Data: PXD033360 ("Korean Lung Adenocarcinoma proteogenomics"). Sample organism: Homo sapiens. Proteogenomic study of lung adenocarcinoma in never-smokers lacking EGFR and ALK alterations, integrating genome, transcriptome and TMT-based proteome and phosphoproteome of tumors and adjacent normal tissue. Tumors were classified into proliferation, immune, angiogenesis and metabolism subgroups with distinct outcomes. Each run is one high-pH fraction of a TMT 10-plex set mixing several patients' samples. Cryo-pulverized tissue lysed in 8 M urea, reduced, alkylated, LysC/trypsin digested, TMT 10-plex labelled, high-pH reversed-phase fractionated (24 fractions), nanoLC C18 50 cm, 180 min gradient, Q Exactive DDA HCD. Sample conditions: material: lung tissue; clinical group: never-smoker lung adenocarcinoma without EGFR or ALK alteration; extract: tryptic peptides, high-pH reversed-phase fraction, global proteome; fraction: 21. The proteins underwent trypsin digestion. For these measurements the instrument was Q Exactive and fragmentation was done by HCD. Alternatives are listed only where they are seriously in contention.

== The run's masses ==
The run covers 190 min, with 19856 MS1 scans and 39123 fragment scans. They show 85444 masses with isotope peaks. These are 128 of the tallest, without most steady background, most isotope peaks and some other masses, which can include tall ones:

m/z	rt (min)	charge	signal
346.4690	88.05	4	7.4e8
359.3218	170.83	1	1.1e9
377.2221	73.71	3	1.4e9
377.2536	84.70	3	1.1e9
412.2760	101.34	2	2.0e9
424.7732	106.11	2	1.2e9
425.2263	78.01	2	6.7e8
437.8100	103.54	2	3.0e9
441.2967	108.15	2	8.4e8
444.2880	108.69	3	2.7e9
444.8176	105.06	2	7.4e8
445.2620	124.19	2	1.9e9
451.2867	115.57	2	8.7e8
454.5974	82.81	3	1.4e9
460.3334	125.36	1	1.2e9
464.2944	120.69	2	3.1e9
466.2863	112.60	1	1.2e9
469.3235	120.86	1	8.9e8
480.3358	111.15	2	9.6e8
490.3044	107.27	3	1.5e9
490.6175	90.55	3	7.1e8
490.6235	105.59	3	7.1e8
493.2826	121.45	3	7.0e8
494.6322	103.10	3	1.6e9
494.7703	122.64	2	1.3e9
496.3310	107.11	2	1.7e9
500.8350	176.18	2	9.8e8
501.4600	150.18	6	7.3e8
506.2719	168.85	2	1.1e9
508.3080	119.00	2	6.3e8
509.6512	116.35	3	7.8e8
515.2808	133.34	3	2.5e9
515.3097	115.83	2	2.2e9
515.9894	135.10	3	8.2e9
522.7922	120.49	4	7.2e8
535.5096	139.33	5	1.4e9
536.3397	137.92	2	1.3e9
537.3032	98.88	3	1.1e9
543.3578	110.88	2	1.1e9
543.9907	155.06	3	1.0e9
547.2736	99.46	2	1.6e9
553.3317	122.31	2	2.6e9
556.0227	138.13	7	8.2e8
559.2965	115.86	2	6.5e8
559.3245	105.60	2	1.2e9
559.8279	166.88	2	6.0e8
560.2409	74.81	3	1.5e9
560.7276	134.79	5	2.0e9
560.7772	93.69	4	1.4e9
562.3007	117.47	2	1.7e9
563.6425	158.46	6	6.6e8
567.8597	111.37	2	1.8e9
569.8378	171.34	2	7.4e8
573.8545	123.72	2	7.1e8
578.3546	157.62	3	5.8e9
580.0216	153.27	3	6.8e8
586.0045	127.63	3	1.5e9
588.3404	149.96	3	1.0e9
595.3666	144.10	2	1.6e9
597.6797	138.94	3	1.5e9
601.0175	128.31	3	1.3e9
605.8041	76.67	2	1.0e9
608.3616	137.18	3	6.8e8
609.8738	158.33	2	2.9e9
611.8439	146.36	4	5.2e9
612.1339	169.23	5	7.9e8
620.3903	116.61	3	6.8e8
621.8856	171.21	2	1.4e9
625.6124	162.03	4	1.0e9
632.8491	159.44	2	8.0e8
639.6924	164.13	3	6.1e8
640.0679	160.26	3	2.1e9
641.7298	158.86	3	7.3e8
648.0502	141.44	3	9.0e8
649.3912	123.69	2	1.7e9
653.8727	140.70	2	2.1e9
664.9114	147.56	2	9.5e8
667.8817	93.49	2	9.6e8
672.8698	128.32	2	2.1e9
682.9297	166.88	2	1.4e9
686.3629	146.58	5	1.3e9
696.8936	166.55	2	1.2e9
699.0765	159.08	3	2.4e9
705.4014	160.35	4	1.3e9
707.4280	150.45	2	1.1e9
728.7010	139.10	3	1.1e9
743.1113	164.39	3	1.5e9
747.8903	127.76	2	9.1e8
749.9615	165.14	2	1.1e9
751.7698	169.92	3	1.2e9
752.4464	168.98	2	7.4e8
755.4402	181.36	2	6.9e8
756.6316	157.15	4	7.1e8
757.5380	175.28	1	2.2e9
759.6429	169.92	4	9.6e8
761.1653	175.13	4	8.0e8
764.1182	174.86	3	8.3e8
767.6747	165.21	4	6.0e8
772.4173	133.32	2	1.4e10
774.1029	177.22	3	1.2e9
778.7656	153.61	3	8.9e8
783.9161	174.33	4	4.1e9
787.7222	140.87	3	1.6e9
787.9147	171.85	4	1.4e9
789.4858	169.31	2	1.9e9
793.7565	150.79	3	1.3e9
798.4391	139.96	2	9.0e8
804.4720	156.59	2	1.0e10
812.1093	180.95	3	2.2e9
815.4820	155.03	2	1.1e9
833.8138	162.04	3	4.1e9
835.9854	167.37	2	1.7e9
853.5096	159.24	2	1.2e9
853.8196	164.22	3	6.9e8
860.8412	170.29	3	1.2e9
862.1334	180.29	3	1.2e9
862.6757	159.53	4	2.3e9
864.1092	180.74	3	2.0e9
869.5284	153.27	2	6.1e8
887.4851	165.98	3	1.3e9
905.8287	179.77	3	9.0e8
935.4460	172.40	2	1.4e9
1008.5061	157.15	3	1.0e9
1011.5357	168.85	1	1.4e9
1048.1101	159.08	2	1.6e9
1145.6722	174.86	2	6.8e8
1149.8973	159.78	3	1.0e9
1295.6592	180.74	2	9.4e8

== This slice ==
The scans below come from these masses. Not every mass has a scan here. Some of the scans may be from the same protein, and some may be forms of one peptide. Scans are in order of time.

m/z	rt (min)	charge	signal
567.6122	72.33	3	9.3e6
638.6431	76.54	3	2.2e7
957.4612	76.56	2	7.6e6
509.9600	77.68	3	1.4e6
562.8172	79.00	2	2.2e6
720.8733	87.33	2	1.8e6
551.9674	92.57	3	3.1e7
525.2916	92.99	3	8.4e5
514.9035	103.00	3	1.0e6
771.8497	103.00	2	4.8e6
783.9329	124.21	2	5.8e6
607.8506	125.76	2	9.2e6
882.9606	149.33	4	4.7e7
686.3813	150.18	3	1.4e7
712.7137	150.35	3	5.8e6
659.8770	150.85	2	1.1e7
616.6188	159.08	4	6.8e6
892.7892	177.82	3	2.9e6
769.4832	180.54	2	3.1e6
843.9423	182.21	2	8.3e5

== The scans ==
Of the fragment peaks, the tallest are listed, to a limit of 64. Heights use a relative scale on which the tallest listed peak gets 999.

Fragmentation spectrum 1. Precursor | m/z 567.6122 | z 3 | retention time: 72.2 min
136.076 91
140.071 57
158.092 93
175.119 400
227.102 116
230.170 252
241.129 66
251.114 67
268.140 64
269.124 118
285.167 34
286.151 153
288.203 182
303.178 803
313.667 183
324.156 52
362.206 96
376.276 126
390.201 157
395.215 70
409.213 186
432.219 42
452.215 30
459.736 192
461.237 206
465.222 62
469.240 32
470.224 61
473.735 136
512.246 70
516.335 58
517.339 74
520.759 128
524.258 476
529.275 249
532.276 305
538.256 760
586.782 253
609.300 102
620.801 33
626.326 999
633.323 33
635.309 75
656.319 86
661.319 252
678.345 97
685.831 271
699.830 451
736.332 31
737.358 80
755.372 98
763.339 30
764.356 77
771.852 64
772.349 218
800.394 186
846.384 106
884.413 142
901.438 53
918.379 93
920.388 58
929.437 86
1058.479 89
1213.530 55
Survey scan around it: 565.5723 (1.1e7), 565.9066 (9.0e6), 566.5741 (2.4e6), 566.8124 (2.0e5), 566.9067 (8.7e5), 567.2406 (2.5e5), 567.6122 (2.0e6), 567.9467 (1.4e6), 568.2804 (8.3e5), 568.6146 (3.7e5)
Matches:
1) [TMT6plex]-C[Carbamidomethyl]AAEREEPPEQR (0.99)
Marked peaks: y1 (175.12) | y2 (303.18) | y3 (432.22) | y4 (529.28) | y5 (626.33) | y5^2 (313.67) | y6 (755.37) | y7 (884.41) | y8^2 (520.76) | y10^2 (620.80) | y11^2 (656.32) | b1 (390.20) | b2 (461.24) | b3 (532.28) | b4 (661.32) | b5^2 (409.21) | b6^2 (473.74) | b7^2 (538.26) | b8^2 (586.78) | b9^2 (635.31) | b10^2 (699.83) | y1-NH3 (158.09) | y2-H2O (285.17) | y2-NH3 (286.15) | y4-NH3 (512.25) | y5-NH3 (609.30) | y6-H2O (737.36) | b5-NH3 (800.39) | b6-NH3 (929.44) | b6-NH3^2 (465.22) | b7-NH3 (1058.48) | a1 (362.21) | a4 (633.32) | internal-EP (227.10) | internal-EPP (324.16) | internal-PPEQ (452.22) | whole tag (230.17)

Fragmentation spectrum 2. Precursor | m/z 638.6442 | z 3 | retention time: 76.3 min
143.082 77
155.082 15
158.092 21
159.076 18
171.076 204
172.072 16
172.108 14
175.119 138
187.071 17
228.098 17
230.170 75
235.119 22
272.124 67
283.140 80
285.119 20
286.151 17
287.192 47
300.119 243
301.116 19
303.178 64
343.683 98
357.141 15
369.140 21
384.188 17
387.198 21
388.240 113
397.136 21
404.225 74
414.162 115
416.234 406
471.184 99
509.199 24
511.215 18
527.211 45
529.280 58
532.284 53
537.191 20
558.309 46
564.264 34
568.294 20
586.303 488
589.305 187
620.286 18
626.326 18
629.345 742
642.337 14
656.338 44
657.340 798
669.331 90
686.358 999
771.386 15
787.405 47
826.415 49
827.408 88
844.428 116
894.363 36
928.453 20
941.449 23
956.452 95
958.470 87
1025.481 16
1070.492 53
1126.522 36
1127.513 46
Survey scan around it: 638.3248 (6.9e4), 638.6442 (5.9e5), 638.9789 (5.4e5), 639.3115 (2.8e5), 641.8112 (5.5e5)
Matches:
1) [TMT6plex]-GEP[Oxidation]GAP[Oxidation]GENGTPGQTGAR (0.75)
Marked peaks: y1 (175.12) | y3 (303.18) | y4 (404.23) | y5 (532.28) | y6 (589.31) | y7 (686.36) | y7^2 (343.68) | y8 (787.41) | y9 (844.43) | y10 (958.47) | b1 (287.19) | b2 (416.23) | b3 (529.28) | b4 (586.30) | b5 (657.34) | b7 (827.41) | b8 (956.45) | b9 (1070.49) | b10 (1127.51) | y1-NH3 (158.09) | y3-NH3 (286.15) | y4-NH3 (387.20) | y7-NH3 (669.33) | y9-H2O (826.42) | y10-NH3 (941.45) | y12-H2O (1126.52) | y13-H2O^2 (620.29) | b4-H2O (568.29) | a2 (388.24) | a4 (558.31) | a5 (629.35) | a8 (928.45) | internal-P[Oxidation]G-CO (143.08) | internal-PG (155.08) | internal-GT (159.08) | internal-P[Oxidation]G (171.08) | internal-NG (172.07) | internal-GE (187.07) | internal-PGQ (283.14) | internal-EP[Oxidation]G (300.12) | internal-GEN (301.12) | internal-TPGQ (384.19) | internal-P[Oxidation]GEN (414.16) | internal-P[Oxidation]GENG (471.18) | whole tag (230.17)

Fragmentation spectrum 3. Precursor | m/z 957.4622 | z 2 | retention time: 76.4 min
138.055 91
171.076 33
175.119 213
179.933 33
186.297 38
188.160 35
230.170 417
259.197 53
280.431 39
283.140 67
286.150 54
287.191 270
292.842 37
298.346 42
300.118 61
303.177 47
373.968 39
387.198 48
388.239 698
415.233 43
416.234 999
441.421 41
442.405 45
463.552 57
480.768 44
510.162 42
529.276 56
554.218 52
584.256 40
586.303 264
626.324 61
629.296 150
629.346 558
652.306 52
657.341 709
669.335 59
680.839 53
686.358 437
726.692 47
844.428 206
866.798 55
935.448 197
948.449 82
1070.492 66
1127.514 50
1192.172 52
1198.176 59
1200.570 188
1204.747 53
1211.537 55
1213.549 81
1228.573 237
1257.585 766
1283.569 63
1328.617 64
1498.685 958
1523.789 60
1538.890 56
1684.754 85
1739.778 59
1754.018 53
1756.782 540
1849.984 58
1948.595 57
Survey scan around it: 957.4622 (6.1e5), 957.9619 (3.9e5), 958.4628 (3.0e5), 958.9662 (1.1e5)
Matches:
1) [TMT6plex]-GEP[Oxidation]GAP[Oxidation]GENGTPGQTGAR (0.75)
Marked peaks: y1 (175.12) | y3 (303.18) | y7 (686.36) | y9 (844.43) | y13 (1257.59) | y13^2 (629.30) | y14 (1328.62) | y16 (1498.69) | b1 (287.19) | b2 (416.23) | b3 (529.28) | b4 (586.30) | b5 (657.34) | b9 (1070.49) | b10 (1127.51) | b11 (1228.57) | y3-NH3 (286.15) | y4-NH3 (387.20) | y7-NH3 (669.34) | b11-NH3 (1211.54) | a1 (259.20) | a2 (388.24) | a5 (629.35) | a11 (1200.57) | parent-H2O^2 (948.45) | internal-P[Oxidation]G (171.08) | internal-PGQ (283.14) | internal-EP[Oxidation]G (300.12) | whole tag (230.17)

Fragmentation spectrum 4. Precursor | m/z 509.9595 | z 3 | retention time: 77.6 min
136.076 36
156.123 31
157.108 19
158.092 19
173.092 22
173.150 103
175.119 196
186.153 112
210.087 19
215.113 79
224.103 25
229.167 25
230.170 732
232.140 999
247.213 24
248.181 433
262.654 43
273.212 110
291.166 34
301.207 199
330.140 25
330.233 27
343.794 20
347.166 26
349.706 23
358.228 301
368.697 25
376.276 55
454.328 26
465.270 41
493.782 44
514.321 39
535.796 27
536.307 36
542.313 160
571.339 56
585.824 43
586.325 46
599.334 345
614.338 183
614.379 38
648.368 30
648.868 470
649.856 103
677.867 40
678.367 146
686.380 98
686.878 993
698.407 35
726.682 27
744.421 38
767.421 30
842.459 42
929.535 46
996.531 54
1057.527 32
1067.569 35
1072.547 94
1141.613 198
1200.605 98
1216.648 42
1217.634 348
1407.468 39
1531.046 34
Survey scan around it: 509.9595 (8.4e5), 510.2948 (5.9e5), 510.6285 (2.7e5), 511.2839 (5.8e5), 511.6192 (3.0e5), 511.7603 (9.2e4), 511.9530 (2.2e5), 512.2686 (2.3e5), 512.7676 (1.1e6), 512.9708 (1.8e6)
Matches:
1) [TMT6plex]-AGPSGPAGK[TMT6plex]DGR (0.99)
Marked peaks: y1 (175.12) | y2 (232.14) | y3 (347.17) | y7 (929.54) | y7^2 (465.27) | y8^2 (493.78) | y10^2 (585.82) | y11^2 (614.34) | b1 (301.21) | b2 (358.23) | b4 (542.31) | b5 (599.33) | b7 (767.42) | b10^2 (648.87) | y1-H2O (157.11) | y1-NH3 (158.09) | y2-NH3 (215.11) | y3-NH3 (330.14) | y5-NH3 (744.42) | a1 (273.21) | a2 (330.23) | a4 (514.32) | a5 (571.34) | internal-PAGK[TMT6plex]D (698.41) | whole tag (230.17) | y10^2+i (586.33)

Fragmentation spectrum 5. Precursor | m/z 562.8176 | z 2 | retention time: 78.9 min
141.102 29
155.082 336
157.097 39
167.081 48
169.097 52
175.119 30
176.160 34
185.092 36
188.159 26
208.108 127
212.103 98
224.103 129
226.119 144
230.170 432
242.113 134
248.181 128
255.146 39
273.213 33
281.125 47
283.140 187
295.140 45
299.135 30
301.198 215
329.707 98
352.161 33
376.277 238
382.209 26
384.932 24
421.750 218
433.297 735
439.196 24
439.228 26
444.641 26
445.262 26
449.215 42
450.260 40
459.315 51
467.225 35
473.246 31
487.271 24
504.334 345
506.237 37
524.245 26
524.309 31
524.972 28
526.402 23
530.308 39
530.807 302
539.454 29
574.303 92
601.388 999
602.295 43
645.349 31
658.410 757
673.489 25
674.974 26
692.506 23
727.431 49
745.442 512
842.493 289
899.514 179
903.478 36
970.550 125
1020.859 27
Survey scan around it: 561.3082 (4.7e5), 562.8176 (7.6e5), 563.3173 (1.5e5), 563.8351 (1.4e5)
Matches:
1) GPAGPSGPAGK[TMT6plex] (0.99)
Marked peaks: y1 (376.28) | y2 (433.30) | y3 (504.33) | y4 (601.39) | y5 (658.41) | y5^2 (329.71) | y6 (745.44) | y7 (842.49) | y7^2 (421.75) | y8 (899.51) | y8^2 (450.26) | y9 (970.55) | b2 (155.08) | b3 (226.12) | b4 (283.14) | b6 (467.23) | b7 (524.25) | y6-H2O (727.43) | b3-H2O (208.11) | b6-H2O (449.22) | b7-H2O (506.24) | a4 (255.15) | a6 (439.23) | internal-PA-CO (141.10) | internal-PS-CO (157.10) | internal-PS-H2O (167.08) | internal-PA (169.10) | internal-PS (185.09) | internal-GPS-H2O (224.10) | internal-GPS (242.11) | internal-GPSG (299.14) | whole tag (230.17)

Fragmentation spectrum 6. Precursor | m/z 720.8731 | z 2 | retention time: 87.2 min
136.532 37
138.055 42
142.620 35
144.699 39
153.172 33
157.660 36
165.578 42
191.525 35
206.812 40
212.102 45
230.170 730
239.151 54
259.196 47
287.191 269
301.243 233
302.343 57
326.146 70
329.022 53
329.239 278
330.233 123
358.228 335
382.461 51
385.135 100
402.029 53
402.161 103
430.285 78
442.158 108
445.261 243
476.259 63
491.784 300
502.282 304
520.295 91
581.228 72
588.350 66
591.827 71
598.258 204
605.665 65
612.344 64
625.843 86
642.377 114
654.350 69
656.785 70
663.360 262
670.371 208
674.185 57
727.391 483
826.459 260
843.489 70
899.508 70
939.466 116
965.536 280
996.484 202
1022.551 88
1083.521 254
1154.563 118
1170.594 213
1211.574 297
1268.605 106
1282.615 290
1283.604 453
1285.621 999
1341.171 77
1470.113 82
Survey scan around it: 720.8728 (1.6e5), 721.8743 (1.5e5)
Matches:
1) [TMT6plex]-GASGPAGVRGPNGD (0.99)
Marked peaks: y4 (402.16) | y10 (939.47) | y11 (996.48) | y12 (1083.52) | y13 (1154.56) | b1 (287.19) | b2 (358.23) | b3 (445.26) | b4 (502.28) | b6 (670.37) | b7 (727.39) | b8 (826.46) | b9^2 (491.78) | b10^2 (520.30) | b12^2 (625.84) | b13^2 (654.35) | y4-NH3 (385.14) | y5-NH3 (442.16) | y6-NH3 (598.26) | b9-NH3 (965.54) | b10-NH3 (1022.55) | a1 (259.20) | a2 (330.23) | a6 (642.38) | internal-PN (212.10) | internal-GPNG (326.15) | whole tag (230.17)

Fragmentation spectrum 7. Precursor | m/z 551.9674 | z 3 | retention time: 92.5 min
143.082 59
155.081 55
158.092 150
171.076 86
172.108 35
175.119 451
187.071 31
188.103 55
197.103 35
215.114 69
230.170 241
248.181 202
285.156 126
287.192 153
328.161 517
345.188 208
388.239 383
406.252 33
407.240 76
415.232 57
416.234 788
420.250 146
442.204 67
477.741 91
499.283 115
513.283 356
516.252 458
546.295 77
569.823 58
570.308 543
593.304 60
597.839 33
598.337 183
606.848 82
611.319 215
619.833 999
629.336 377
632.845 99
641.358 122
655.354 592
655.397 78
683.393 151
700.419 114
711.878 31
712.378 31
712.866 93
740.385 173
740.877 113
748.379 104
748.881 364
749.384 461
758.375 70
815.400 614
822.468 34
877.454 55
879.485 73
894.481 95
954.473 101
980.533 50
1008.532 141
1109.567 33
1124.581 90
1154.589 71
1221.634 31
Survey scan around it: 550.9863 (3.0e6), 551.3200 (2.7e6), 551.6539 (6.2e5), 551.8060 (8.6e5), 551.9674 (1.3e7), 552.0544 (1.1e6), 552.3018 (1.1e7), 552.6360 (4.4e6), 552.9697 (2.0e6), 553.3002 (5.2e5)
Matches:
1) [TMT6plex]-GEPGLRGEIGNP[Oxidation]GR (0.90)
Marked peaks: y1 (175.12) | y3 (345.19) | y5 (516.25) | y6 (629.34) | y7 (758.38) | y8 (815.40) | y12^2 (619.83) | b1 (287.19) | b2 (416.23) | b3 (513.28) | b4 (570.31) | b5 (683.39) | b6^2 (420.25) | b9^2 (569.82) | b10^2 (598.34) | b11^2 (655.35) | b12^2 (711.88) | b13^2 (740.39) | y1-NH3 (158.09) | y2-NH3 (215.11) | y3-NH3 (328.16) | y4-NH3 (442.20) | y9-NH3 (954.47) | y9-NH3^2 (477.74) | y11-NH3 (1124.58) | y12-NH3 (1221.63) | y12-NH3^2 (611.32) | b6-NH3 (822.47) | b7-NH3 (879.49) | b8-NH3 (1008.53) | a2 (388.24) | a5 (655.40) | parent-NH3^3 (546.30) | internal-P[Oxidation]G-CO (143.08) | internal-PG (155.08) | internal-P[Oxidation]G (171.08) | internal-GE (187.07) | internal-IGN (285.16) | whole tag (230.17) | b12^2+i (712.38)

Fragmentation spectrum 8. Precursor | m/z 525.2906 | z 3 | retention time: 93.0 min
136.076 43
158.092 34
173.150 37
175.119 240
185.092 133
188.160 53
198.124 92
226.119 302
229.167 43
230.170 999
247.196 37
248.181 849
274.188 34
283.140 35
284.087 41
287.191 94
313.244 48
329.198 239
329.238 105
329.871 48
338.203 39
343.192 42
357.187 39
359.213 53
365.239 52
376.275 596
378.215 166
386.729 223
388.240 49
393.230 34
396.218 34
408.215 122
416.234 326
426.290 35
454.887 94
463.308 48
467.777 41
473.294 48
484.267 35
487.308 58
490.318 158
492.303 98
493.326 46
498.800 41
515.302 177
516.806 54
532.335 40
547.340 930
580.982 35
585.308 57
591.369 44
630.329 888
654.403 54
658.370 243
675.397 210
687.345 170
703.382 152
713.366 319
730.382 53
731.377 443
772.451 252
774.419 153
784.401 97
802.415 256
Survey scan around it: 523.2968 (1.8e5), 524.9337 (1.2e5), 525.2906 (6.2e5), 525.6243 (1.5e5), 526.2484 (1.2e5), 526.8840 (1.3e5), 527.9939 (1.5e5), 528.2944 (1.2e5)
Matches:
1) [TMT6plex]-GEVDTAPQGNK[TMT6plex] (0.99)
Marked peaks: y1 (376.28) | y2 (490.32) | y3 (547.34) | y4 (675.40) | y4^2 (338.20) | y5 (772.45) | y5^2 (386.73) | b1 (287.19) | b2 (416.23) | b3 (515.30) | b4 (630.33) | b5 (731.38) | b6 (802.42) | y2-NH3 (473.29) | y4-NH3 (658.37) | y5-NH3^2 (378.22) | b5-H2O (713.37) | b6-H2O (784.40) | a2 (388.24) | a3 (487.31) | a5 (703.38) | a6 (774.42) | internal-PQ-CO (198.12) | internal-PQ (226.12) | internal-PQG (283.14) | whole tag (230.17)

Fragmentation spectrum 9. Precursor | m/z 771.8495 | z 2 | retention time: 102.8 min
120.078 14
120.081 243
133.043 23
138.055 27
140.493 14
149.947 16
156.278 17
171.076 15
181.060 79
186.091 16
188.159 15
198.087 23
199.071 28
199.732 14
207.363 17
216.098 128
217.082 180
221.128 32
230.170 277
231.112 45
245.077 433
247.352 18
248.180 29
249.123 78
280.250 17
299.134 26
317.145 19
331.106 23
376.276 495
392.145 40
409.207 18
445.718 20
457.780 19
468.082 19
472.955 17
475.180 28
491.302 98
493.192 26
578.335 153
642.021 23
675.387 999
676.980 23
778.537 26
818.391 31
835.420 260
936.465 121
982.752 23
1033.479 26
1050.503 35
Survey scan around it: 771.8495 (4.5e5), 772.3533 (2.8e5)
Matches:
1) DEFTNTC[Carbamidomethyl]PSDK[TMT6plex] (0.99)
Marked peaks: y1 (376.28) | y2 (491.30) | y3 (578.34) | y4 (675.39) | y5 (835.42) | y6 (936.47) | y7 (1050.50) | b2 (245.08) | b3 (392.15) | b4 (493.19) | y5-NH3 (818.39) | y5-H2O^2 (409.21) | y7-NH3 (1033.48) | b4-H2O (475.18) | a2 (217.08) | internal-TN-H2O (198.09) | internal-TN (216.10) | internal-FT-CO (221.13) | internal-FT-H2O (231.11) | internal-FT (249.12) | internal-TNT-H2O (299.13) | internal-TNT (317.15) | imm F (120.08) | imm C(cam) (133.04) | whole tag (230.17)

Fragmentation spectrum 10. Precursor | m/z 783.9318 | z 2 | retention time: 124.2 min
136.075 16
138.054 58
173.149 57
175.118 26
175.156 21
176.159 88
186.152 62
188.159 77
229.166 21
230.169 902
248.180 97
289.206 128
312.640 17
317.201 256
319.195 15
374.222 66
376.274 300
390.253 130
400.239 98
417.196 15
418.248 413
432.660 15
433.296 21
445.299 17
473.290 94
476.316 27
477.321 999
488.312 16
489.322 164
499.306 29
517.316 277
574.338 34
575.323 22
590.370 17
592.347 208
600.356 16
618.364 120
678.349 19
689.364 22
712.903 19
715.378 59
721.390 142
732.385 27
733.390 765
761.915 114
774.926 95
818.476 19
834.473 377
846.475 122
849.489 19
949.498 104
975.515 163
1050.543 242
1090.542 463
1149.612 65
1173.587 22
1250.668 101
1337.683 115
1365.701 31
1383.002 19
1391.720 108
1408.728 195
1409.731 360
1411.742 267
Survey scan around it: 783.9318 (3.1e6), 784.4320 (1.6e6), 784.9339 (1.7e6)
Matches:
1) [TMT6plex]-STVTDLEDTK[TMT6plex] (0.99)
Marked peaks: y1 (376.27) | y2 (477.32) | y3 (592.35) | y4 (721.39) | y5 (834.47) | y6 (949.50) | y7 (1050.54) | y8 (1149.61) | y9 (1250.67) | b1 (317.20) | b2 (418.25) | b3 (517.32) | b4 (618.36) | b5 (733.39) | b6 (846.48) | b7 (975.52) | b8 (1090.54) | y3-H2O (574.34) | b2-H2O (400.24) | b3-H2O (499.31) | b4-H2O (600.36) | b5-H2O (715.38) | b9-H2O (1173.59) | a1 (289.21) | a2 (390.25) | a3 (489.32) | a4 (590.37) | a6 (818.48) | parent-H2O^2 (774.93) | internal-TVTD (417.20) | whole tag (230.17)

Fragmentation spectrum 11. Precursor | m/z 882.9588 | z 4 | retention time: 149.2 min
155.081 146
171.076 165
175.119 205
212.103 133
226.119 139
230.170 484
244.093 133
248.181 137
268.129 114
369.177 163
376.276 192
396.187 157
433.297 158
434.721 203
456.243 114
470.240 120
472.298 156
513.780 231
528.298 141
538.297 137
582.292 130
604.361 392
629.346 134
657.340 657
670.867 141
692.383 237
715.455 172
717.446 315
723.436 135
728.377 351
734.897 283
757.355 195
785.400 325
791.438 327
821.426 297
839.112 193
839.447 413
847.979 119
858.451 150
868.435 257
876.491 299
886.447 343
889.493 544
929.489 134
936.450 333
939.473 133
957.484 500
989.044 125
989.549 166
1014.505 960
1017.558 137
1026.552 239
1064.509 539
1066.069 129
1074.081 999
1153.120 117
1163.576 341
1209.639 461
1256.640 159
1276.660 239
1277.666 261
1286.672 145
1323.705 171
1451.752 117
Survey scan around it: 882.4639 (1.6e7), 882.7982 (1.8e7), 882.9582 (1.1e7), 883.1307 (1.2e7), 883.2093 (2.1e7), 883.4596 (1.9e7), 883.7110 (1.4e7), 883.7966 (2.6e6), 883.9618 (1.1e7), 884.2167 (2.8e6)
Matches:
1) [TMT6plex]-GPSGEAGTAGPP[Oxidation]GTP[Oxidation]GPQGLLGAP[Oxidation]GILGLP[Oxidation]GSRGER (0.70)
Marked peaks: y1 (175.12) | y13^2 (670.87) | y15^2 (734.90) | y16^2 (791.44) | y17^2 (847.98) | y18^2 (876.49) | y20^2 (989.04) | y21^2 (1017.56) | y22^2 (1074.08) | y24^2 (1153.12) | y25^2 (1209.64) | y26^3 (839.11) | y27^2 (1286.67) | b4 (528.30) | b5 (657.34) | b6 (728.38) | b7 (785.40) | b8 (886.45) | b9 (957.48) | b10 (1014.51) | y7-NH3 (757.36) | y13-NH3 (1323.71) | y15-NH3 (1451.75) | y27-H2O^2 (1277.67) | b8-H2O (868.44) | b9-H2O (939.47) | a5 (629.35) | a8 (858.45) | a9 (929.49) | internal-GP (155.08) | internal-P[Oxidation]G (171.08) | internal-PQ (226.12) | internal-GPP[Oxidation] (268.13) | internal-PP[Oxidation]GT (369.18) | internal-P[Oxidation]GPQ (396.19) | whole tag (230.17) | y26^3+i (839.45) | y20^2+i (989.55)

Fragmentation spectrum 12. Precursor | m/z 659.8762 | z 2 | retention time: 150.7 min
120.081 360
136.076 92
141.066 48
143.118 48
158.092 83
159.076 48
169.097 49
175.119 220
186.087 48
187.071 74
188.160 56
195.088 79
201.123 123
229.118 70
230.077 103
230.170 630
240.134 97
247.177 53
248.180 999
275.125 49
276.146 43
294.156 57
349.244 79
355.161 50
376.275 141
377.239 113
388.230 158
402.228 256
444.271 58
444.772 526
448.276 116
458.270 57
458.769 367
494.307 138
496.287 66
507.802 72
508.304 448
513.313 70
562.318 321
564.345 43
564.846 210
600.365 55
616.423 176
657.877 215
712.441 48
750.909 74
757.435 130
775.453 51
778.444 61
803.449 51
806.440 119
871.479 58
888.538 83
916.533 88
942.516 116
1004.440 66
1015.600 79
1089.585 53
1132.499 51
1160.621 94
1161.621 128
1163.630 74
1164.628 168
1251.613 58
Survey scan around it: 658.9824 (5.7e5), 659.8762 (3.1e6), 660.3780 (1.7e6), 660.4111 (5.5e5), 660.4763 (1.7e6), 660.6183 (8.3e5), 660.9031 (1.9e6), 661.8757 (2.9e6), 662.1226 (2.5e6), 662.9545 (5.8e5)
Matches:
1) [TMT6plex]-FANPFPAAVR (0.99)
Marked peaks: y1 (175.12) | y5 (513.31) | y7 (757.44) | y8 (871.48) | y9 (942.52) | b1 (377.24) | b2 (448.28) | b3 (562.32) | b5 (806.44) | y1-NH3 (158.09) | y5-NH3 (496.29) | a1 (349.24) | a5 (778.44) | internal-PAA (240.13) | imm F (120.08) | whole tag (230.17)

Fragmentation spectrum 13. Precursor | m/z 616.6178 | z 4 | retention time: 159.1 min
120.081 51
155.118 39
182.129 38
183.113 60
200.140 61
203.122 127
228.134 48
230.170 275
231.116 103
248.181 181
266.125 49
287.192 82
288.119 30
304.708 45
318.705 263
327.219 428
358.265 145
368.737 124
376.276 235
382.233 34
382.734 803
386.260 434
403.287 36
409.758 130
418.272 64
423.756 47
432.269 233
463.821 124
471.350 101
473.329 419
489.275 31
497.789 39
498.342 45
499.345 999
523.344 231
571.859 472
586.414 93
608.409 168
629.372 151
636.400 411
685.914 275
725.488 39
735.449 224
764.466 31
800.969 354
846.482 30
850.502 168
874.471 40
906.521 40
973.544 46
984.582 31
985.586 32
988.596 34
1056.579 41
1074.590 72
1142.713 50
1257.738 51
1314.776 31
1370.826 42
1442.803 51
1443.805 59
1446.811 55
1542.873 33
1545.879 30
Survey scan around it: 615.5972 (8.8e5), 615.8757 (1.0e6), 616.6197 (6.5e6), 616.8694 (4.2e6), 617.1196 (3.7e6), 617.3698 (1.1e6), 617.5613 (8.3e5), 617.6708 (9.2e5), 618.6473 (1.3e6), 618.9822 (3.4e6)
Matches:
1) [TMT6plex]-GVLHQVMVLDSEALRIPK[TMT6plex] (0.99)
Marked peaks: y1 (376.28) | y2 (473.33) | y3 (586.41) | y6^2 (463.82) | y8 (1142.71) | y8^2 (571.86) | y9 (1257.74) | y9^2 (629.37) | y10 (1370.83) | y10^2 (685.91) | y11^2 (735.45) | y12^2 (800.97) | y13^2 (850.50) | b1 (287.19) | b2 (386.26) | b3 (499.35) | b4 (636.40) | b4^2 (318.71) | b5 (764.47) | b5^2 (382.73) | b6^2 (432.27) | b7^2 (497.79) | y4-NH3 (725.49) | b6-NH3^2 (423.76) | b7-NH3^2 (489.28) | a2 (358.27) | a3 (471.35) | a4 (608.41) | internal-QV-CO (200.14) | internal-VM-CO (203.12) | internal-QV (228.13) | internal-VM (231.12) | internal-HQ (266.13) | internal-SEA (288.12) | whole tag (230.17)

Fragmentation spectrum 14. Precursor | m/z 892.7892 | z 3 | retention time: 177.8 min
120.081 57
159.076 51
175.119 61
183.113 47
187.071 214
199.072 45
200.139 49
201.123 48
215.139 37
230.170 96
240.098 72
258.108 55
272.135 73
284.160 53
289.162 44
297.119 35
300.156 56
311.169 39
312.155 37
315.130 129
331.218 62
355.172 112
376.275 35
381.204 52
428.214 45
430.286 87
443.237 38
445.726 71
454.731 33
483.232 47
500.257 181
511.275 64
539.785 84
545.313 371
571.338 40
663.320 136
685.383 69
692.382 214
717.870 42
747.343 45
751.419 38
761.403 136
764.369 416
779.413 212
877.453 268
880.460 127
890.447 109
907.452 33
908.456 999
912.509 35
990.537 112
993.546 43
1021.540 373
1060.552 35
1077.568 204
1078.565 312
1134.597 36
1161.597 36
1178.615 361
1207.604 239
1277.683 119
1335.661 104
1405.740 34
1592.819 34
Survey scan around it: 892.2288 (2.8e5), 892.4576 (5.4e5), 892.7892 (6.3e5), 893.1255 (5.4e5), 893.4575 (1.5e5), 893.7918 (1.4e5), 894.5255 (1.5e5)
Matches:
1) [TMT6plex]-TVDFSEIGEQVTSLITYGAM[Oxidation]NR (0.90)
Marked peaks: y1 (175.12) | y2 (289.16) | b1 (331.22) | b2 (430.29) | b3 (545.31) | b4 (692.38) | b5 (779.41) | b6 (908.46) | b7 (1021.54) | b8 (1078.57) | b9 (1207.60) | b10 (1335.66) | y2-NH3 (272.14) | y4-CH4SO (443.24) | y5-CH4SO (500.26) | y6-CH4SO (663.32) | y7-CH4SO (764.37) | y8-CH4SO (877.45) | y9-CH4SO (990.54) | y10-CH4SO (1077.57) | y11-CH4SO (1178.62) | y12-CH4SO (1277.68) | y13-CH4SO (1405.74) | b5-H2O (761.40) | b6-H2O (890.45) | b8-H2O (1060.55) | a5 (751.42) | a6 (880.46) | a7 (993.55) | internal-GE-CO (159.08) | internal-VT-H2O (183.11) | internal-GE (187.07) | internal-VT (201.12) | internal-IT (215.14) | internal-EQ-H2O (240.10) | internal-EQ (258.11) | internal-GEQ-H2O (297.12) | internal-EIG (300.16) | internal-GEQ (315.13) | internal-IGEQ (428.21) | imm F (120.08) | whole tag (230.17)

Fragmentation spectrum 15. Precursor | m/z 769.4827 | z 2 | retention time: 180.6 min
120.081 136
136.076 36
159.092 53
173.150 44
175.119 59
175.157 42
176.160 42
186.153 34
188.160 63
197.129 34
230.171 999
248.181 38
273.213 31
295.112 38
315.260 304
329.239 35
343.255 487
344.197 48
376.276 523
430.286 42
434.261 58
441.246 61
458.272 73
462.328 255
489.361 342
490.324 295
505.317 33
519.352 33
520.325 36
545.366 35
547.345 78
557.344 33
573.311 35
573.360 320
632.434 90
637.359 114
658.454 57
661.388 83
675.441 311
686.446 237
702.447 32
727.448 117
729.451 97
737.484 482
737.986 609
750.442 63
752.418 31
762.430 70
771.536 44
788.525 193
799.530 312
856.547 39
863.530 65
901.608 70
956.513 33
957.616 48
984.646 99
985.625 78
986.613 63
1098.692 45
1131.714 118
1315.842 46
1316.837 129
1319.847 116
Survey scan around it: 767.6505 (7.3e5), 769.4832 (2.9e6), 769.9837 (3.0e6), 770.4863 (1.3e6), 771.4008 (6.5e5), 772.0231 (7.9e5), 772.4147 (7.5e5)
Matches:
1) [TMT6plex]-LFM[Oxidation]ILWLK[TMT6plex] (0.99)
Marked peaks: y1 (376.28) | y2 (489.36) | y3 (675.44) | y4 (788.53) | y5 (901.61) | b1 (343.26) | b2 (490.32) | b3 (637.36) | b4 (750.44) | b5 (863.53) | y6-CH4SO (984.65) | y7-CH4SO (1131.71) | b3-CH4SO (573.36) | b4-CH4SO (686.45) | b5-CH4SO (799.53) | b7-CH4SO (1098.69) | a1 (315.26) | a2 (462.33) | parent-CH4SO^2 (737.48) | imm F (120.08) | imm W (159.09) | whole tag (230.17) | parent-CH4SO^2+i (737.99)

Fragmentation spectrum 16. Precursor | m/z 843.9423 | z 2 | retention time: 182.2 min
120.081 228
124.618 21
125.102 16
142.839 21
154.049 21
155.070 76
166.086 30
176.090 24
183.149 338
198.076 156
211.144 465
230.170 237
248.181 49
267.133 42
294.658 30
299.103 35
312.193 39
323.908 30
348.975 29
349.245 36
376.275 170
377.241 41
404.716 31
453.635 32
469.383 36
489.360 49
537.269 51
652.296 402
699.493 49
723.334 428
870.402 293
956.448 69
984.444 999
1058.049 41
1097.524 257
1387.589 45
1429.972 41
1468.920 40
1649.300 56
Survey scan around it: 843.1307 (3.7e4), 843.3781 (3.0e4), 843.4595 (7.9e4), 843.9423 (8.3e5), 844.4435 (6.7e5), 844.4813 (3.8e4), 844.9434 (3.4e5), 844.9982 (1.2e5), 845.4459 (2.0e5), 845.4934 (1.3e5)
Matches:
1) [TMT6plex]-FC[Carbamidomethyl]DAFNIPLITF (0.99)
Marked peaks: y1 (166.09) | y2 (267.13) | b1 (377.24) | b2 (537.27) | b3 (652.30) | b4 (723.33) | b5 (870.40) | b6 (984.44) | b7 (1097.52) | a1 (349.25) | a6 (956.45) | internal-IP-CO (183.15) | internal-IP (211.14) | imm F (120.08) | whole tag (230.17)

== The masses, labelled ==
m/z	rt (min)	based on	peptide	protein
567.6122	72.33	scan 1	[TMT6plex]-C[Carbamidomethyl]AAEREEPPEQR	PITHD1
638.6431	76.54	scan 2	[TMT6plex]-GEP[Oxidation]GAP[Oxidation]GENGTPGQTGAR (uncertain)	COL1A2, if the peptide is right
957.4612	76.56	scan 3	[TMT6plex]-GEP[Oxidation]GAP[Oxidation]GENGTPGQTGAR (uncertain)	COL1A2, if the peptide is right
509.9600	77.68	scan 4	[TMT6plex]-AGPSGPAGK[TMT6plex]DGR	COL1A2
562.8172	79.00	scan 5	GPAGPSGPAGK[TMT6plex]	COL1A2
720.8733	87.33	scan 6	[TMT6plex]-GASGPAGVRGPNGD	COL1A2
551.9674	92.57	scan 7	[TMT6plex]-GEPGLRGEIGNP[Oxidation]GR	COL1A2
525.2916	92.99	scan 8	[TMT6plex]-GEVDTAPQGNK[TMT6plex]	RFX5
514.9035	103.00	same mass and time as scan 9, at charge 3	DEFTNTC[Carbamidomethyl]PSDK[TMT6plex]	CLIC4
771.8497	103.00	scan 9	DEFTNTC[Carbamidomethyl]PSDK[TMT6plex]	CLIC4
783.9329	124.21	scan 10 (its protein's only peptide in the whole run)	[TMT6plex]-STVTDLEDTK[TMT6plex]	AP2A2 (rests on one peptide)
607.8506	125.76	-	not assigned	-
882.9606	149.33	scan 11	[TMT6plex]-GPSGEAGTAGPP[Oxidation]GTP[Oxidation]GPQGLLGAP[Oxidation]GILGLP[Oxidation]GSRGER (uncertain)	COL1A2, if the peptide is right
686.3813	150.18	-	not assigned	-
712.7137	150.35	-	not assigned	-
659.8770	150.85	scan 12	[TMT6plex]-FANPFPAAVR	PCCB
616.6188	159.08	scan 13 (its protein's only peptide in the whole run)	[TMT6plex]-GVLHQVMVLDSEALRIPK[TMT6plex]	DNAJC11 (rests on one peptide)
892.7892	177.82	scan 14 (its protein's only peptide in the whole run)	[TMT6plex]-TVDFSEIGEQVTSLITYGAM[Oxidation]NR	SAMD9 (rests on one peptide)
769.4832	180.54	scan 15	[TMT6plex]-LFM[Oxidation]ILWLK[TMT6plex]	CLIC4 (or a close relative)
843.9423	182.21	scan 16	[TMT6plex]-FC[Carbamidomethyl]DAFNIPLITF	PCCB

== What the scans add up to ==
- Scans 4, 5, 6 and 7: 4 peptides of Collagen alpha-2(I) chain (COL1A2, P08123). These scans cover residues 424-437, 658-671 and 1054-1067 of its 1366 residues. Scans 2, 3 and 11 may belong here too.
- Scans 9 and 15: 2 peptides of Chloride intracellular channel protein 4 (CLIC4, Q9Y696). These scans cover residues 41-48 and 228-238 of its 253 residues. 1 of the peptides could also come from a close relative.
- Scans 12 and 16: 2 peptides of Propionyl-CoA carboxylase beta chain, mitochondrial (PCCB, P05166). These scans cover residues 380-391 and 490-499 of its 539 residues.